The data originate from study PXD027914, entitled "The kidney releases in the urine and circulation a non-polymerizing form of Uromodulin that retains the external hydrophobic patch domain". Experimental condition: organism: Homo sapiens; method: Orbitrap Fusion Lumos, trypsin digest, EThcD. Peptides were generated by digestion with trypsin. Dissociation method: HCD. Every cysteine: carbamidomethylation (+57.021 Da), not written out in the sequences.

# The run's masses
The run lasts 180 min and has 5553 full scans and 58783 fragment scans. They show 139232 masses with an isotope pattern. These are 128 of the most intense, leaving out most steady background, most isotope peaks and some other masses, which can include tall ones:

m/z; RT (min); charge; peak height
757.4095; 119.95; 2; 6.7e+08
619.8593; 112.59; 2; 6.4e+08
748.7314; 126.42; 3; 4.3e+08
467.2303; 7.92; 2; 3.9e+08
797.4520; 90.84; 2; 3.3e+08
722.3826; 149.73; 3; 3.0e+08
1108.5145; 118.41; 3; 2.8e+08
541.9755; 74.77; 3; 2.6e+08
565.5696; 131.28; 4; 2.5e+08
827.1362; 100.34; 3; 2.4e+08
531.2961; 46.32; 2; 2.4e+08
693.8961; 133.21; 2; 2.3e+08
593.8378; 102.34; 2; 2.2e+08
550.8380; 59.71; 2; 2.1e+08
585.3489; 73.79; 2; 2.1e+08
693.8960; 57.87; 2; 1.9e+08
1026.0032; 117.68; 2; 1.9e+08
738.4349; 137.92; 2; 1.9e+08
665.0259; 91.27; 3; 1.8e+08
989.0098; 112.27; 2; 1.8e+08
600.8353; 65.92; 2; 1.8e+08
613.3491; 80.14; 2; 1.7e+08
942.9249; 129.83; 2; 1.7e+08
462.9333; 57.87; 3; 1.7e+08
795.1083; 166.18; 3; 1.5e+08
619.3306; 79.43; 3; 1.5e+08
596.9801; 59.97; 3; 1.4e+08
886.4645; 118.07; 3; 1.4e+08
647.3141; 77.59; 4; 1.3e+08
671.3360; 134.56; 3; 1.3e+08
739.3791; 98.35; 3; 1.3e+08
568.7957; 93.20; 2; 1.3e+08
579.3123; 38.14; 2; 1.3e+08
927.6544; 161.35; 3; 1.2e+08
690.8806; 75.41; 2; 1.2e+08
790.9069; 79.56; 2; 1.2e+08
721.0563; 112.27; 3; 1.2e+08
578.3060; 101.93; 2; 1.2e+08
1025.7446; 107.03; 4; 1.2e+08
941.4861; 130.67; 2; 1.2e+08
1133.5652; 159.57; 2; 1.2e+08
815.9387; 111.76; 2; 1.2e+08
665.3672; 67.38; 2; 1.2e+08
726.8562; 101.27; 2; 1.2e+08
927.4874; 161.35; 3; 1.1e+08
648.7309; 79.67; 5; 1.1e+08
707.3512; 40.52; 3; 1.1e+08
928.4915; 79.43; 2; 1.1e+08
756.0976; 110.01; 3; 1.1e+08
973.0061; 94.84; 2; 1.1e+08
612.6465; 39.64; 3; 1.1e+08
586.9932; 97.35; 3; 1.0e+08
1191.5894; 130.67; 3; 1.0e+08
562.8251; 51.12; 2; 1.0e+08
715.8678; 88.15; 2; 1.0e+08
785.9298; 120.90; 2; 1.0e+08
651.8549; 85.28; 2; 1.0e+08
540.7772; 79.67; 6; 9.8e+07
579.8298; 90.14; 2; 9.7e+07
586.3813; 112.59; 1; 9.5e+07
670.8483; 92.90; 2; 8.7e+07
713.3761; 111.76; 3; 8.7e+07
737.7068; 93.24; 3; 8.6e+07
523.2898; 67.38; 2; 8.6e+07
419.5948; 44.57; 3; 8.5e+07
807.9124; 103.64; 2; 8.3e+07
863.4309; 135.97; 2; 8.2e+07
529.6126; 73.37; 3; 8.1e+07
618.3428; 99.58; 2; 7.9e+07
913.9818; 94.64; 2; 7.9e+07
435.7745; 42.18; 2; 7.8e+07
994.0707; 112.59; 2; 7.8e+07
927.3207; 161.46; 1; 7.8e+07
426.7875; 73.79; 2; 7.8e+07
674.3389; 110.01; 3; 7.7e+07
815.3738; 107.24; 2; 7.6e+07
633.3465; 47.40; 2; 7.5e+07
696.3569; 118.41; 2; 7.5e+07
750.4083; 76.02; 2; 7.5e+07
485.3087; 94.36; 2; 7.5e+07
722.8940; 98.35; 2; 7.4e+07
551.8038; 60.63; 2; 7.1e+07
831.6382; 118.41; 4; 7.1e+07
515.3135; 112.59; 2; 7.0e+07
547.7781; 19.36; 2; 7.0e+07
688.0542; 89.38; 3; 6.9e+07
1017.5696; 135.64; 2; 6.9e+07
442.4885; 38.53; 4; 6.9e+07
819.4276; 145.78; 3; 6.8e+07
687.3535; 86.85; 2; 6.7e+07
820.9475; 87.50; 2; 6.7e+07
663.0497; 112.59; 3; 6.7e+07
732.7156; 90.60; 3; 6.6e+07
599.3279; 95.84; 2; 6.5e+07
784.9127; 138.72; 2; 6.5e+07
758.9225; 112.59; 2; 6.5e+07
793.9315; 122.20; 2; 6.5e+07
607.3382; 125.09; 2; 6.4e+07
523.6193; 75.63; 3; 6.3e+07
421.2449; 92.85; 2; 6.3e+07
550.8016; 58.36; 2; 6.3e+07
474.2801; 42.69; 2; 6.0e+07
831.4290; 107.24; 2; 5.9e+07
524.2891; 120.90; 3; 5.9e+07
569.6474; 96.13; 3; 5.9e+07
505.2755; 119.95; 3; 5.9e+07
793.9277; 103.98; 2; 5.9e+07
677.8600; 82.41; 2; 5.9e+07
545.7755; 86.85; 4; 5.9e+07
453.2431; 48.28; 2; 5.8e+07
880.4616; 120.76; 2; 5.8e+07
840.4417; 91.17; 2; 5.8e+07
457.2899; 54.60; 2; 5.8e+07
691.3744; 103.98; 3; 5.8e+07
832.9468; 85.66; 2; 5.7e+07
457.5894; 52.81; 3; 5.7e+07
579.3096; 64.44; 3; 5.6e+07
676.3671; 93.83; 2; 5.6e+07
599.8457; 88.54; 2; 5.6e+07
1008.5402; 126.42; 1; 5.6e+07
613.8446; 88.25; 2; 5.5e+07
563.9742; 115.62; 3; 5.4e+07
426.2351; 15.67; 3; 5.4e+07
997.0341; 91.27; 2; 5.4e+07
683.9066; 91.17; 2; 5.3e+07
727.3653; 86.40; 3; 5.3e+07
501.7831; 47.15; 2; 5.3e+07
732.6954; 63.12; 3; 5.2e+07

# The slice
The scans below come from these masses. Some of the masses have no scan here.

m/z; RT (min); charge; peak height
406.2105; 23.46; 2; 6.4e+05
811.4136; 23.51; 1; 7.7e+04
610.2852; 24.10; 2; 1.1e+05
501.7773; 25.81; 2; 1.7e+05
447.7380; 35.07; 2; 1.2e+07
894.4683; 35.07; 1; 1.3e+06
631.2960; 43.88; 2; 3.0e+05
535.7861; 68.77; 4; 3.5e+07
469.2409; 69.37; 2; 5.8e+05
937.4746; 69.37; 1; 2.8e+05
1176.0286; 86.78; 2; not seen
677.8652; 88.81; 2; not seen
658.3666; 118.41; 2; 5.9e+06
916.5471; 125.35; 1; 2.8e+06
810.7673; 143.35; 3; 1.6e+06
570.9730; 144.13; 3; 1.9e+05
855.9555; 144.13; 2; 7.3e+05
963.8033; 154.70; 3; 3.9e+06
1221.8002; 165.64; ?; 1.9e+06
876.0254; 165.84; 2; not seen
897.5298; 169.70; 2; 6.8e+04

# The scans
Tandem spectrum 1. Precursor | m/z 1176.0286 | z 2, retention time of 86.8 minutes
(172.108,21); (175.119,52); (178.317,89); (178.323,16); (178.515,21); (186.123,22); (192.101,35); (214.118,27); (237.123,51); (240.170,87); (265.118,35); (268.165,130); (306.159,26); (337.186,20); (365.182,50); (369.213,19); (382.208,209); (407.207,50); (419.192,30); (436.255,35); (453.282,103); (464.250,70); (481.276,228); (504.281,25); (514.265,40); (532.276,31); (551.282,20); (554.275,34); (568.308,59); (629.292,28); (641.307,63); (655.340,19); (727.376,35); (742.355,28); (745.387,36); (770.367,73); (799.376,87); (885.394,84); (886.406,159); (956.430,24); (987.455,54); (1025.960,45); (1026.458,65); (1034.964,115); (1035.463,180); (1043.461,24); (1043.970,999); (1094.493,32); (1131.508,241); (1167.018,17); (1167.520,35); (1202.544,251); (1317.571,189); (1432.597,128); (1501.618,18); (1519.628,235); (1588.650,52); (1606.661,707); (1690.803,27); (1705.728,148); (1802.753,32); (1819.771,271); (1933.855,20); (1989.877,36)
Best hit: unidentified

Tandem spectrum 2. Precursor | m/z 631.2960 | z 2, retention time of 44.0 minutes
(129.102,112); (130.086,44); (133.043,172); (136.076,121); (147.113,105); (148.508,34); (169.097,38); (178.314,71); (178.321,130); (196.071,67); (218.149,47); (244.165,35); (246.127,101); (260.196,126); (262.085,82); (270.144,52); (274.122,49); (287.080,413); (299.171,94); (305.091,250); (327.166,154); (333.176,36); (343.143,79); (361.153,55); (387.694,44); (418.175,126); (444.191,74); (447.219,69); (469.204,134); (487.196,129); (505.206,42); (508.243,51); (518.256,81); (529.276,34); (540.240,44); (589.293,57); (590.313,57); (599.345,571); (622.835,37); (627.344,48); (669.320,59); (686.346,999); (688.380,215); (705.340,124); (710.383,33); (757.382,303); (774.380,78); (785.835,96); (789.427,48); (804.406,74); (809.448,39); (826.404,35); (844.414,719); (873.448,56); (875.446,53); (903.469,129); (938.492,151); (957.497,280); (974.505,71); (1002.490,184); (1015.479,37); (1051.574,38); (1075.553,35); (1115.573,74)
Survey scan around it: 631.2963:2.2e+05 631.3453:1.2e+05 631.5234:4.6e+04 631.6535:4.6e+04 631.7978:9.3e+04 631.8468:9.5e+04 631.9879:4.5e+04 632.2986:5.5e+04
Best hit: [Carbamyl]-TCLSAPAANDAK
Estimated probability: 90%
Ion assignments: {"129.102": "y1-H2O", "130.086": "y1-NH3", "133.043": "imm C(cam)", "147.113": "y1", "169.097": "internal AP", "218.149": "y2", "246.127": "internal CL-CO", "274.122": "internal CL", "287.080": "b2-H2O", "305.091": "b2", "327.166": "internal SAPA", "333.176": "y3", "343.143": "internal CLS-H2O", "361.153": "internal CLS", "418.175": "b3", "447.219": "y4", "469.204": "internal PAAND", "487.196": "b4-H2O", "505.206": "b4", "518.256": "y5", "540.240": "internal PAANDA", "589.293": "y6", "669.320": "y7-NH3", "686.346": "y7", "757.382": "y8", "826.404": "y9-H2O", "844.414": "y9", "957.497": "y10"}

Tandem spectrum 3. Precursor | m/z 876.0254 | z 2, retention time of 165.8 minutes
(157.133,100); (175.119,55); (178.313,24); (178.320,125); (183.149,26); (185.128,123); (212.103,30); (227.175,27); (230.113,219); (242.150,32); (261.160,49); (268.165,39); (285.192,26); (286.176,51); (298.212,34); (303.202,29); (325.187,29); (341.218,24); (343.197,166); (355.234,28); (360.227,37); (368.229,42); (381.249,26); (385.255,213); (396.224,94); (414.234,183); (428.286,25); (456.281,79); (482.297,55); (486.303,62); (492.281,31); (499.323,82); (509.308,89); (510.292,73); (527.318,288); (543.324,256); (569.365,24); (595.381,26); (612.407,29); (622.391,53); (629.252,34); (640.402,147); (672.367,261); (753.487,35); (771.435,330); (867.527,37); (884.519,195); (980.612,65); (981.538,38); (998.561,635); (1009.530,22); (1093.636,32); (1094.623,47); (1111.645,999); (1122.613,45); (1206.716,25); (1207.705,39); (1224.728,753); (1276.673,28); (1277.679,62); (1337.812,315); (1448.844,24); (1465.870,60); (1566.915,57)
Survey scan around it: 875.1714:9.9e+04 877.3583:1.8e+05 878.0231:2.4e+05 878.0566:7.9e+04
Best hit: AITQLILNLVEGTPIR
Estimated probability: 99%
Ion assignments: {"157.133": "a2", "175.119": "y1", "185.128": "b2", "212.103": "internal TQ-H2O", "227.175": "internal LI", "230.113": "internal TQ", "242.150": "internal QL", "268.165": "b3-H2O", "286.176": "b3", "325.187": "internal ITQ-H2O", "341.218": "internal ILN", "343.197": "internal ITQ", "355.234": "internal QLI", "368.229": "y3-NH3", "385.255": "y3", "396.224": "b4-H2O", "414.234": "b4", "456.281": "internal ITQL", "486.303": "y4", "499.323": "a5", "509.308": "b5-H2O", "510.292": "b5-NH3", "527.318": "b5", "543.324": "y5", "612.407": "a6", "622.391": "b6-H2O", "640.402": "b6", "672.367": "y6", "753.487": "b7", "771.435": "y7", "867.527": "b8", "884.519": "y8", "980.612": "b9", "981.538": "y9-NH3", "998.561": "y9", "1093.636": "y10-H2O", "1094.623": "y10-NH3", "1111.645": "y10", "1206.716": "y11-H2O", "1207.705": "y11-NH3", "1224.728": "y11", "1337.812": "y12", "1448.844": "y13-NH3", "1465.870": "y13", "1566.915": "y14"}

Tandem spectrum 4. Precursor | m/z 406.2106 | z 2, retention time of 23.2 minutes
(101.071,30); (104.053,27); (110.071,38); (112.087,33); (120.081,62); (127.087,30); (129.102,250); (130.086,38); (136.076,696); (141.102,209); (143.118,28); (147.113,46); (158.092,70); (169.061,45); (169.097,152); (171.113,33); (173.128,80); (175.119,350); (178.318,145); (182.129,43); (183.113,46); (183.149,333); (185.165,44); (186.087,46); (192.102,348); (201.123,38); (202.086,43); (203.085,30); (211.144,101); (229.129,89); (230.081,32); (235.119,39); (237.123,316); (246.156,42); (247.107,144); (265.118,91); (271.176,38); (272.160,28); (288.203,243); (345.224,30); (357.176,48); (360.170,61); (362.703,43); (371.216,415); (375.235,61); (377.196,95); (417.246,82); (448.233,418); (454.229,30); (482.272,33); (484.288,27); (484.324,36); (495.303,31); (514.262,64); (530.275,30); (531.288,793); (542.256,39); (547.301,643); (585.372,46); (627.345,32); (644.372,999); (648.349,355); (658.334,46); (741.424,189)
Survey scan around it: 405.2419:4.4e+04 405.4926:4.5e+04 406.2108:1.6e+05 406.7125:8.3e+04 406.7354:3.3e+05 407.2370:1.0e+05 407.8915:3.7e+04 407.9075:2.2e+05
Best hit: YTVAMAR
Estimated probability: 99%
Ion assignments: {"104.053": "imm M", "112.087": "imm R-NH3", "136.076": "imm Y", "158.092": "y1-NH3", "175.119": "y1", "229.129": "y2-NH3", "237.123": "a2", "246.156": "y2", "247.107": "b2-H2O", "265.118": "b2", "272.160": "internal TVA", "360.170": "y3-NH3", "377.196": "y3", "448.233": "y4", "530.275": "y5-NH3", "547.301": "y5", "648.349": "y6"}

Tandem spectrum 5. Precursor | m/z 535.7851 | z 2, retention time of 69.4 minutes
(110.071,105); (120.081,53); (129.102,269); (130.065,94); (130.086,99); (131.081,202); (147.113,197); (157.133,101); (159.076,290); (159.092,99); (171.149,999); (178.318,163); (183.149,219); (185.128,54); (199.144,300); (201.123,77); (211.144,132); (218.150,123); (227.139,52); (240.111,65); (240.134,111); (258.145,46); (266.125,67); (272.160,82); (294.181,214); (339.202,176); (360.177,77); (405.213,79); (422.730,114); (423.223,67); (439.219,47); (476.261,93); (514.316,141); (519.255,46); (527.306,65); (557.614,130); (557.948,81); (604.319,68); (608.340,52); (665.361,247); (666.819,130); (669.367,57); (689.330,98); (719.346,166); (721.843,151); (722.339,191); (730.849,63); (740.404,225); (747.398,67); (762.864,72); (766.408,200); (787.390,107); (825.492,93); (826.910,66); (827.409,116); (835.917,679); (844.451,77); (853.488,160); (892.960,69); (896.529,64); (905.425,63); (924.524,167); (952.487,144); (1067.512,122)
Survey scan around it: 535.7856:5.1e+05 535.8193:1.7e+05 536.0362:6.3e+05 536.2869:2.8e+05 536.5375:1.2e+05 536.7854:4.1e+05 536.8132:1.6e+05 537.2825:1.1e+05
Best hit: not identified

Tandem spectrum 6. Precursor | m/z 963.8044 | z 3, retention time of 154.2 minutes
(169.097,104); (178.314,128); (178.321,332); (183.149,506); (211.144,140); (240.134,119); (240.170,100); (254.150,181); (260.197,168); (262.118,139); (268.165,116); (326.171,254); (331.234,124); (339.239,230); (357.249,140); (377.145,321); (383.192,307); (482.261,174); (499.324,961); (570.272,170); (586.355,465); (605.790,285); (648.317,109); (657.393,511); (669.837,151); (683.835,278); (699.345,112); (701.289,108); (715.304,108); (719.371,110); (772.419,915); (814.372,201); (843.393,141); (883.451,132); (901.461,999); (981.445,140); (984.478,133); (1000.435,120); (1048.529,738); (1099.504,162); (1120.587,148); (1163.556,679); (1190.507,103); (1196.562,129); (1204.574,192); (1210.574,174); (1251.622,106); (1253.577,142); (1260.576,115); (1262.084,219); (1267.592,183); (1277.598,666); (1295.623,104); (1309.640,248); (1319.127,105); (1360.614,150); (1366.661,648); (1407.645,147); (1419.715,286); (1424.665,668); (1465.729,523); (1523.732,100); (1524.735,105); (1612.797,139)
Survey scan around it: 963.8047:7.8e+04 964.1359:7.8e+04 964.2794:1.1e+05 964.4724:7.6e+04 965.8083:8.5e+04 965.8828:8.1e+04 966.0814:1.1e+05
Best hit: VGPIDGILYHDDAVFNDFEDASPAALK
Estimated probability: 99%
Ion assignments: {"169.097": "internal PA", "183.149": "internal PI-CO", "211.144": "internal PI", "240.134": "internal PAA", "254.150": "b3", "260.197": "y2", "262.118": "internal FN", "268.165": "internal GPI", "326.171": "internal PID", "331.234": "y3", "377.145": "internal FND", "383.192": "internal GPID", "482.261": "b5", "499.324": "y5", "586.355": "y6", "648.317": "b12 2+", "657.393": "y7", "683.835": "b13 2+", "772.419": "y8", "883.451": "y9-H2O", "901.461": "y9", "981.445": "y18 2+", "1048.529": "y10", "1163.556": "y11", "1204.574": "y22 2+", "1253.577": "y23-NH3 2+", "1260.576": "y12-NH3", "1262.084": "y23 2+", "1277.598": "y12", "1295.623": "b12", "1366.661": "b13", "1407.645": "y13-NH3", "1424.665": "y13", "1465.729": "b14", "1523.732": "y14", "1524.735": "y14 M+1", "1612.797": "b15"}
Likely also present: VILVNSNPATIMTDPAMADATYIEPIK/3 at m/z 963.50, with y3 357.249, y10 1120.587, y11 1251.622, y13 1419.715

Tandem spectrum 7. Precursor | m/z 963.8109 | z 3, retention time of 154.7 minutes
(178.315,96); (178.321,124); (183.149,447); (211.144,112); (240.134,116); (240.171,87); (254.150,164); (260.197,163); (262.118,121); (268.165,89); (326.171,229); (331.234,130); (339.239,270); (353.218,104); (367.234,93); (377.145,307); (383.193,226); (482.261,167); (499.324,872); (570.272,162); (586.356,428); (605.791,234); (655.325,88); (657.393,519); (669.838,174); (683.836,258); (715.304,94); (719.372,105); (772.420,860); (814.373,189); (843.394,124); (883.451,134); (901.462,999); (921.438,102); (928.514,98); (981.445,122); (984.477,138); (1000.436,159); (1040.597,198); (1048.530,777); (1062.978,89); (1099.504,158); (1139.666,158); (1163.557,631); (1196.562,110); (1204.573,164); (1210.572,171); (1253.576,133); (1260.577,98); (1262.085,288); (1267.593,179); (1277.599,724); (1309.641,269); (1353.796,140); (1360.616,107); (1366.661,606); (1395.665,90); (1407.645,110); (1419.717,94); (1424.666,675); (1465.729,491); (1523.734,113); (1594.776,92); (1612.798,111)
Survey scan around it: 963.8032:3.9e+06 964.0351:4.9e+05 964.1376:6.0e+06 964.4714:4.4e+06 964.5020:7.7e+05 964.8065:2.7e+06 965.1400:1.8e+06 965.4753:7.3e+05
The same precursor as scan 6 and at about the same time. Recurring here: scan 6's y10, y11, y12, y13, y14, y18 2+, y22 2+ and y23 2+.
Best hit: VGPIDGILYHDDAVFNDFEDASPAALK
Estimated probability: 90%
Ion assignments: {"183.149": "internal PI-CO", "211.144": "internal PI", "240.134": "internal PAA", "254.150": "b3", "260.197": "y2", "262.118": "internal FN", "268.165": "internal GPI", "326.171": "internal PID", "331.234": "y3", "339.239": "a4", "353.218": "internal PAAL", "367.234": "b4", "377.145": "internal FND", "383.193": "internal GPID", "482.261": "b5", "499.324": "y5", "586.356": "y6", "657.393": "y7", "683.836": "b13 2+", "772.420": "y8", "883.451": "y9-H2O", "901.462": "y9", "921.438": "b17 2+", "928.514": "b9", "981.445": "y18 2+", "1048.530": "y10", "1062.978": "y19 2+", "1163.557": "y11", "1204.573": "y22 2+", "1253.576": "y23-NH3 2+", "1260.577": "y12-NH3", "1262.085": "y23 2+", "1277.599": "y12", "1366.661": "b13", "1395.665": "y26 2+", "1407.645": "y13-NH3", "1424.666": "y13", "1465.729": "b14", "1523.734": "y14", "1594.776": "y15", "1612.798": "b15"}

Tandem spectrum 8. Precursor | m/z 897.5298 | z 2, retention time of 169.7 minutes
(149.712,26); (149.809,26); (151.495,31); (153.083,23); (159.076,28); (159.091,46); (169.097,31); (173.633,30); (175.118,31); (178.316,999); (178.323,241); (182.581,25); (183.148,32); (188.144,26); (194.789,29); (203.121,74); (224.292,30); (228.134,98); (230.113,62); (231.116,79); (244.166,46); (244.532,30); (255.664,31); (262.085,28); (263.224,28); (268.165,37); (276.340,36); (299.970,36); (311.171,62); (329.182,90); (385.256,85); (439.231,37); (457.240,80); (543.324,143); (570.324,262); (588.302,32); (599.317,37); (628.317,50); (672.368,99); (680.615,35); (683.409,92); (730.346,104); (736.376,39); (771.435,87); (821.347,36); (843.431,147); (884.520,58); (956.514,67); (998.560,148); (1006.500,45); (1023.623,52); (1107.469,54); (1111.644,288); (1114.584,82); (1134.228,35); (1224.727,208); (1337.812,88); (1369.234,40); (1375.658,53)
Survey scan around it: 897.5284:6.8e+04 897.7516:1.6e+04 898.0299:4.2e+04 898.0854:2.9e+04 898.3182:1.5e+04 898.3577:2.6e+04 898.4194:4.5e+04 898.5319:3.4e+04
Against scan 3, this peptide measures about 43.01 Da heavier. The peaks in common include scan 3's y5, y6, y7, y8, y9, y10, y11 and y12. Moved by the same mass: scan 3's b2 to 228.134, b3 to 329.182, b4 to 457.240, b5 to 570.324, b6 to 683.409.
Best hit: [Carbamyl]-AITQLILNLVEGTPIR
Estimated probability: 90%
Ion assignments: {"159.076": "internal GT", "175.118": "y1", "228.134": "b2", "230.113": "internal TQ", "311.171": "b3-H2O", "329.182": "b3", "385.256": "y3", "439.231": "b4-H2O", "457.240": "b4", "543.324": "y5", "570.324": "b5", "672.368": "y6", "683.409": "b6", "771.435": "y7", "884.520": "y8", "998.560": "y9", "1023.623": "b9", "1111.644": "y10", "1224.727": "y11", "1337.812": "y12"}

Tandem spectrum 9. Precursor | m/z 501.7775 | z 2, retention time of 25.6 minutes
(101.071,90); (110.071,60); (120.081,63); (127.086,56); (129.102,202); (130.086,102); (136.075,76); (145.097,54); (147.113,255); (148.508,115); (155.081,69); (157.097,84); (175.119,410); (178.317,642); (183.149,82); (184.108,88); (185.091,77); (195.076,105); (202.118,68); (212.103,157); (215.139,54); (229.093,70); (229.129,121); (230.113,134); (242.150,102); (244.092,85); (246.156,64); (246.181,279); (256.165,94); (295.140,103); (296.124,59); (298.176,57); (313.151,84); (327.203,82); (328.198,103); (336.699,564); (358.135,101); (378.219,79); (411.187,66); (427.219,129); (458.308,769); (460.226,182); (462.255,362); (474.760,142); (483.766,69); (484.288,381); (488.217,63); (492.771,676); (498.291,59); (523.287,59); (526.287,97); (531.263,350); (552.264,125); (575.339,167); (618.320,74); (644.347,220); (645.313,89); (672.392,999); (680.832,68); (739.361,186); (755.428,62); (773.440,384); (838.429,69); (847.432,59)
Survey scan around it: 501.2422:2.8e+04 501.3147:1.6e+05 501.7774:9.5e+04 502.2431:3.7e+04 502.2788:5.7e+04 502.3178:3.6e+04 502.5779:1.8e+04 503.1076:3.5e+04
Best hit: QTTPLSEVK
Estimated probability: 99%
Ion assignments: {"101.071": "a1", "129.102": "y1-H2O", "130.086": "y1-NH3", "147.113": "y1", "202.118": "a2", "212.103": "b2-H2O", "230.113": "b2", "246.181": "y2", "298.176": "internal PLS", "313.151": "b3-H2O", "336.699": "y6 2+", "378.219": "y7-H2O 2+", "411.187": "b4-NH3", "427.219": "internal PLSE", "462.255": "y4", "492.771": "precursor-H2O 2+", "523.287": "b5-H2O", "526.287": "internal PLSEV", "575.339": "y5", "672.392": "y6", "739.361": "b7-H2O", "755.428": "y7-H2O", "773.440": "y7", "838.429": "b8-H2O"}

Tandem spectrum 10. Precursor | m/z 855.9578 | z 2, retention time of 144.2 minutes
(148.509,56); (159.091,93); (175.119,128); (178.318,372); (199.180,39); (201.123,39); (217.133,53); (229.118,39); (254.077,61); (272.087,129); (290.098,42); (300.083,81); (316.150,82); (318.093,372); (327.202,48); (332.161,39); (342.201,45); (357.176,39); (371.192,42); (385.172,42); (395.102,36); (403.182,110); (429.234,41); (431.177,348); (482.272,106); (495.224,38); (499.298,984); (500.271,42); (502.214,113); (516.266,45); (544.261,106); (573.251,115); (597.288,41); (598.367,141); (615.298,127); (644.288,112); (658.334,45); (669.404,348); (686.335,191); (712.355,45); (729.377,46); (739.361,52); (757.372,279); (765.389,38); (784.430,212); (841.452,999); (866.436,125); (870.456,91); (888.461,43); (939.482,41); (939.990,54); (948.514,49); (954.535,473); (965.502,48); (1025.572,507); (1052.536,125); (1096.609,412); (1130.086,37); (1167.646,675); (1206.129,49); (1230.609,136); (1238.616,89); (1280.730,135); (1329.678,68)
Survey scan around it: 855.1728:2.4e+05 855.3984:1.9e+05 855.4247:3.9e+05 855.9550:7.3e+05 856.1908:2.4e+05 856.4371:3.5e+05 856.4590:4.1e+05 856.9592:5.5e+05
Best hit: DSDLIAAALGDAVPQVR
Estimated probability: 99%
Ion assignments: {"175.119": "y1", "201.123": "internal DL-CO", "229.118": "internal DL", "290.098": "a3", "300.083": "b3-H2O", "316.150": "internal SDL", "318.093": "b3", "327.202": "internal IAAA", "342.201": "internal DLI", "357.176": "internal ALGD", "403.182": "a4", "429.234": "internal SDLI", "431.177": "b4", "482.272": "y4-NH3", "499.298": "y4", "516.266": "a5", "544.261": "b5", "597.288": "b6-H2O", "598.367": "y5", "615.298": "b6", "669.404": "y6", "686.335": "b7", "729.377": "a8", "739.361": "b8-H2O", "757.372": "b8", "784.430": "y7", "841.452": "y8", "870.456": "b9", "954.535": "y9", "1025.572": "y10", "1096.609": "y11", "1167.646": "y12", "1280.730": "y13"}

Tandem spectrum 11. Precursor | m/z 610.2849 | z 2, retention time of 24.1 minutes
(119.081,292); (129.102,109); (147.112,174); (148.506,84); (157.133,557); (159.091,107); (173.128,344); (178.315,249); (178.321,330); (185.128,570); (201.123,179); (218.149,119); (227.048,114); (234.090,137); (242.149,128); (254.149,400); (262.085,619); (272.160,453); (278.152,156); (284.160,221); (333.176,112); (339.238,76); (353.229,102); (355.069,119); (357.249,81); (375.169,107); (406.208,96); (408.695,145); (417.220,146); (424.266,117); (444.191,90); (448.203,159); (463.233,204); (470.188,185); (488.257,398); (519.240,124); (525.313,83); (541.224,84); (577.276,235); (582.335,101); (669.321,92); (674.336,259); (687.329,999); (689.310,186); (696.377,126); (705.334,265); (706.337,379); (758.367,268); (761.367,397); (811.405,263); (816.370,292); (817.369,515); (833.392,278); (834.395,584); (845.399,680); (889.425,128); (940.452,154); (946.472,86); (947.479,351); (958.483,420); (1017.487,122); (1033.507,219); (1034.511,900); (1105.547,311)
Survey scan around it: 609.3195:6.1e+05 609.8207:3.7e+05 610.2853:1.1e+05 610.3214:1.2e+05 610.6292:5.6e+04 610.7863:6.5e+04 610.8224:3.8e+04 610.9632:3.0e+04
Compared with scan 2, the neutral mass is about 42.02 Da lighter. The peaks in common include scan 2's y1, y2 and y3.
Best hit: TCLSAPAAN[Deamidated]DAK
Estimated probability: 95%
Ion assignments: {"129.102": "y1-H2O", "147.112": "y1", "201.123": "y2-NH3", "218.149": "y2", "234.090": "a2", "254.149": "internal LSA-H2O", "262.085": "b2", "272.160": "internal LSA", "333.176": "y3", "375.169": "b3", "444.191": "b4-H2O", "448.203": "y4", "470.188": "internal PAAN[Deamidated]D", "519.240": "y5", "541.224": "internal PAAN[Deamidated]DA", "669.321": "y7-H2O", "687.329": "y7", "758.367": "y8", "845.399": "y9", "958.483": "y10"}

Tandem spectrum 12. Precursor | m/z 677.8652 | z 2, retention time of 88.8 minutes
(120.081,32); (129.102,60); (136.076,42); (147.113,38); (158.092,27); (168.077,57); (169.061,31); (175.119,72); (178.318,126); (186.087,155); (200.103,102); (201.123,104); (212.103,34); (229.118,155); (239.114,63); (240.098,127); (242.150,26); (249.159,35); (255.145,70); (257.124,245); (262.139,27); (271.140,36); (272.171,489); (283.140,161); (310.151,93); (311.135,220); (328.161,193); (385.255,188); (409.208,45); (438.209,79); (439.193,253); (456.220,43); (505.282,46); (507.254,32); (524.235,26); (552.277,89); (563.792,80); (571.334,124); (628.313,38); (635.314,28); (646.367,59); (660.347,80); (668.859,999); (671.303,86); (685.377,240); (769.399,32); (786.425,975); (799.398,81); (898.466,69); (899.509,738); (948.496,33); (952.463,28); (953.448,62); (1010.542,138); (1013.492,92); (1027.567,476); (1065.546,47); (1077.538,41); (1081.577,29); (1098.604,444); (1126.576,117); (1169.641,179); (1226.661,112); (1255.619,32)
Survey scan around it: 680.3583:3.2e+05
Best hit: QGAAQITNWLPR
Estimated probability: 99%
Ion assignments: {"158.092": "a2", "168.077": "b2-H2O", "169.061": "b2-NH3", "175.119": "y1", "186.087": "b2", "200.103": "internal AQ", "239.114": "b3-H2O", "240.098": "b3-NH3", "242.150": "internal QI", "255.145": "y2-NH3", "257.124": "b3", "271.140": "internal AAQ", "272.171": "y2", "310.151": "b4-H2O", "311.135": "b4-NH3", "328.161": "b4", "385.255": "y3", "438.209": "b5-H2O", "439.193": "b5-NH3", "456.220": "b5", "505.282": "y8-H2O 2+", "552.277": "b6-NH3", "571.334": "y4", "668.859": "precursor-H2O 2+", "685.377": "y5", "769.399": "y6-NH3", "786.425": "y6", "899.509": "y7", "952.463": "b9-H2O", "953.448": "b9-NH3", "1010.542": "y8-NH3", "1027.567": "y8", "1065.546": "b10-H2O", "1081.577": "y9-NH3", "1098.604": "y9", "1169.641": "y10", "1226.661": "y11"}
Likely also present: VELDVKFDFDK/2 at m/z 677.85, with y1 147.113, b2 229.118, y2 262.139, y3 409.208, y4 524.235, y5 671.303, y6 799.398, y7 898.466, y8 1013.492, y9 1126.576, y10 1255.619

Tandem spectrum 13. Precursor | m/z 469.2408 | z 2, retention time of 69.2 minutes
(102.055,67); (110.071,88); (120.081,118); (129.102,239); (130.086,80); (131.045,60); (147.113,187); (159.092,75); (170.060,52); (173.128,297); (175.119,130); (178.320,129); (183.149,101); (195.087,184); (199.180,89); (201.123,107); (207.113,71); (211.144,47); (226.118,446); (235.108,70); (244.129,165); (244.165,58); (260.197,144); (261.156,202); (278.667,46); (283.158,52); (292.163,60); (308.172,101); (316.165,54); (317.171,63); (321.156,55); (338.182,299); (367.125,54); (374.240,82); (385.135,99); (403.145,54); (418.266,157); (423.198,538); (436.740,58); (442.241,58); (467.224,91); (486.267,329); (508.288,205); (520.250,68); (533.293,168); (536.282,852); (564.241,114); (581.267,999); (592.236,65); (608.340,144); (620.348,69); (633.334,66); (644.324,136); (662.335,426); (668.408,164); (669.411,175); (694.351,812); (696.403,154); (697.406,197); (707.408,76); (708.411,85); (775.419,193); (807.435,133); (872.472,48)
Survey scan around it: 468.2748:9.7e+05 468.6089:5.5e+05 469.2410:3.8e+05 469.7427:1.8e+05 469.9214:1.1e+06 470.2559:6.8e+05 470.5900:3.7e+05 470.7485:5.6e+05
Best hit: [Carbamyl]-SLINEYR
Estimated probability: 90%
Ion assignments: {"102.055": "imm E", "131.045": "b1", "175.119": "y1", "226.118": "b2-H2O", "244.129": "b2", "321.156": "y2-NH3", "338.182": "y2", "467.224": "y3", "564.241": "y4-NH3", "581.267": "y4", "694.351": "y5", "807.435": "y6"}

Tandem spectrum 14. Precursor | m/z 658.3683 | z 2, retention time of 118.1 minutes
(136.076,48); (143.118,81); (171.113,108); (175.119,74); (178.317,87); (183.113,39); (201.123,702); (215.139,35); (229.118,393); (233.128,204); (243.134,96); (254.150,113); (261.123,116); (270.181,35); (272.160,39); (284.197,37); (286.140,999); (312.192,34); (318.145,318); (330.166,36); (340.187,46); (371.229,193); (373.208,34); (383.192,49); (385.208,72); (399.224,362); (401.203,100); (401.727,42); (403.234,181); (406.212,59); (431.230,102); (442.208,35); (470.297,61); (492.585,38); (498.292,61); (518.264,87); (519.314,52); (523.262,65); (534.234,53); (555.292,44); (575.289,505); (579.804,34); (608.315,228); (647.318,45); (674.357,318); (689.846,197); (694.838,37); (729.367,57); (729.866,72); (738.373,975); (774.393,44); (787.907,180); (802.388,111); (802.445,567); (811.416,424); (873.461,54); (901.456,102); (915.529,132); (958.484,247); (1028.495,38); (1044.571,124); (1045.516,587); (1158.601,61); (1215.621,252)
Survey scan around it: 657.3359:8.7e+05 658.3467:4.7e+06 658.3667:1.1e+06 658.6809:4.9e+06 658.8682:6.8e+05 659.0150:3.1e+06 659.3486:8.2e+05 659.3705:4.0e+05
Best hit: ASIELPWSALTK
Estimated probability: 60%
Lower-ranked matches: something unlisted, 40%
Ion assignments: {"254.150": "b3-H2O", "272.160": "b3", "373.208": "a4", "383.192": "b4-H2O", "401.203": "b4", "401.727": "y7 2+", "519.314": "y5", "802.445": "y7", "915.529": "y8", "1044.571": "y9"}

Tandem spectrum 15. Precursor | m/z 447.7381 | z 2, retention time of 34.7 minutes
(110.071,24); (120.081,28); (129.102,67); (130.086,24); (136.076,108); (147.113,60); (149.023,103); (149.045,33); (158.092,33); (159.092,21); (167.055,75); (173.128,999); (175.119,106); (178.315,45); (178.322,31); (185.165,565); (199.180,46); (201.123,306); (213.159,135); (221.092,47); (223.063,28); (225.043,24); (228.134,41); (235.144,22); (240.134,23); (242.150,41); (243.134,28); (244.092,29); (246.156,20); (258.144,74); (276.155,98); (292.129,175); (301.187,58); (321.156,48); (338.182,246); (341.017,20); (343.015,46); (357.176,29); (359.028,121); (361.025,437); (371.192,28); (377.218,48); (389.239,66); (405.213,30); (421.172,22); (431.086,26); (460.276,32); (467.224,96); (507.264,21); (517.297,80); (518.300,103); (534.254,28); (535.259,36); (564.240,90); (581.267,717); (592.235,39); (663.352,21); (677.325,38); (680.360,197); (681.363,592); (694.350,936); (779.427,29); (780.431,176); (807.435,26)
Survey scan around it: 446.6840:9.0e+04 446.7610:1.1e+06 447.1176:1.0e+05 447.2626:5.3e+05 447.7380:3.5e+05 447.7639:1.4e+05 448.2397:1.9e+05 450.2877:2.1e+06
Against scan 13, the neutral mass is about 43.01 Da lighter. Recurring here: scan 13's y1, y2, y3, y4, y5 and y6. Shifted by that mass: scan 13's b2 to 201.123.
Best hit: SLINEYR
Estimated probability: 99%
Ion assignments: {"136.076": "imm Y", "158.092": "y1-NH3", "173.128": "a2", "175.119": "y1", "201.123": "b2", "228.134": "internal IN", "244.092": "internal NE", "321.156": "y2-NH3", "338.182": "y2", "357.176": "internal INE", "467.224": "y3", "564.240": "y4-NH3", "581.267": "y4", "677.325": "y5-NH3", "694.350": "y5", "807.435": "y6"}
Likely also present: IVYGALEK/2 at m/z 446.76, with y1 147.113, b2 213.159, y2 276.155, y3 389.239, y4 460.276, y5 517.297, y6 680.360, y7 779.427

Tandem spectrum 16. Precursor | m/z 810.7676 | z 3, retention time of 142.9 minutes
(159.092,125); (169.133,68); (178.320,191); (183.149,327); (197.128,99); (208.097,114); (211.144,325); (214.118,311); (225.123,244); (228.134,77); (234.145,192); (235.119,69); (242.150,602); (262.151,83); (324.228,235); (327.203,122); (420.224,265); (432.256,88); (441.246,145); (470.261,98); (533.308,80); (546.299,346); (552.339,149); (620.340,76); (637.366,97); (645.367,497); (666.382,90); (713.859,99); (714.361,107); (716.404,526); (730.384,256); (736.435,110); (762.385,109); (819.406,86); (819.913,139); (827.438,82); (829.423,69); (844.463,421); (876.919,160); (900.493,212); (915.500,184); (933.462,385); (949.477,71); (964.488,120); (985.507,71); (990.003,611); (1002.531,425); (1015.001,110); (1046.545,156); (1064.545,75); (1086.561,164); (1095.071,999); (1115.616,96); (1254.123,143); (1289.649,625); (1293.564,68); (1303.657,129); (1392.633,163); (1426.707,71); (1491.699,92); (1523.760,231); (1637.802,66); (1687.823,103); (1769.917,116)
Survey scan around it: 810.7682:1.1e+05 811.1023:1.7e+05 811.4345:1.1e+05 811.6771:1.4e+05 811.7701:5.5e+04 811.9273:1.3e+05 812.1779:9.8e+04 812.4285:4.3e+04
Best hit: LQPLLLDNPHPEVSWSALWSK
Estimated probability: 75%
Lower-ranked matches: IQPLLLDNPHPEVSWSALWSK, 25%
The I/L forms fit the peaks equally well.
Ion assignments under the best match: {"159.092": "imm W", "183.149": "internal PL-CO", "211.144": "internal PL", "225.123": "b2-NH3", "234.145": "y2", "235.119": "internal PH", "242.150": "b2", "324.228": "internal PLL", "420.224": "y3", "533.308": "y4", "552.339": "internal PLLLD", "666.382": "internal PLLLDN", "713.859": "y12 2+", "714.361": "y12 2+ M+1", "730.384": "y19 3+", "762.385": "y13 2+", "819.406": "y14 2+", "819.913": "y14 2+ M+1", "876.919": "y15 2+", "933.462": "y16 2+", "964.488": "y8", "990.003": "y17 2+", "1046.545": "y18 2+", "1086.561": "y19-NH3 2+", "1095.071": "y19 2+", "1289.649": "y11", "1426.707": "y12", "1523.760": "y13", "1637.802": "y14"}

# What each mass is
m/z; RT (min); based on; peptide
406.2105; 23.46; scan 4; YTVAMAR
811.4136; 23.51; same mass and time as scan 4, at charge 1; YTVAMAR
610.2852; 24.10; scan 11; TCLSAPAAN[Deamidated]DAK
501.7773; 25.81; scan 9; QTTPLSEVK
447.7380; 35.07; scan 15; SLINEYR
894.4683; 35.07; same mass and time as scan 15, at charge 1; SLINEYR
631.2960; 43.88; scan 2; [Carbamyl]-TCLSAPAANDAK
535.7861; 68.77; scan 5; unknown
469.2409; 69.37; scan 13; [Carbamyl]-SLINEYR
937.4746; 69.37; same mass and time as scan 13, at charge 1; [Carbamyl]-SLINEYR
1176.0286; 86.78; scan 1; unknown
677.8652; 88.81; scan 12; QGAAQITNWLPR
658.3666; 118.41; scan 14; ASIELPWSALTK (uncertain)
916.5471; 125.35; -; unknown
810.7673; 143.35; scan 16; LQPLLLDNPHPEVSWSALWSK (I or L uncertain)
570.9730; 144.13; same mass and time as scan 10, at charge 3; DSDLIAAALGDAVPQVR
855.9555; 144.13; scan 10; DSDLIAAALGDAVPQVR
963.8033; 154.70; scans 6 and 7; VGPIDGILYHDDAVFNDFEDASPAALK
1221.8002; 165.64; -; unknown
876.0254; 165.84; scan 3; AITQLILNLVEGTPIR
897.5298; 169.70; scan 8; [Carbamyl]-AITQLILNLVEGTPIR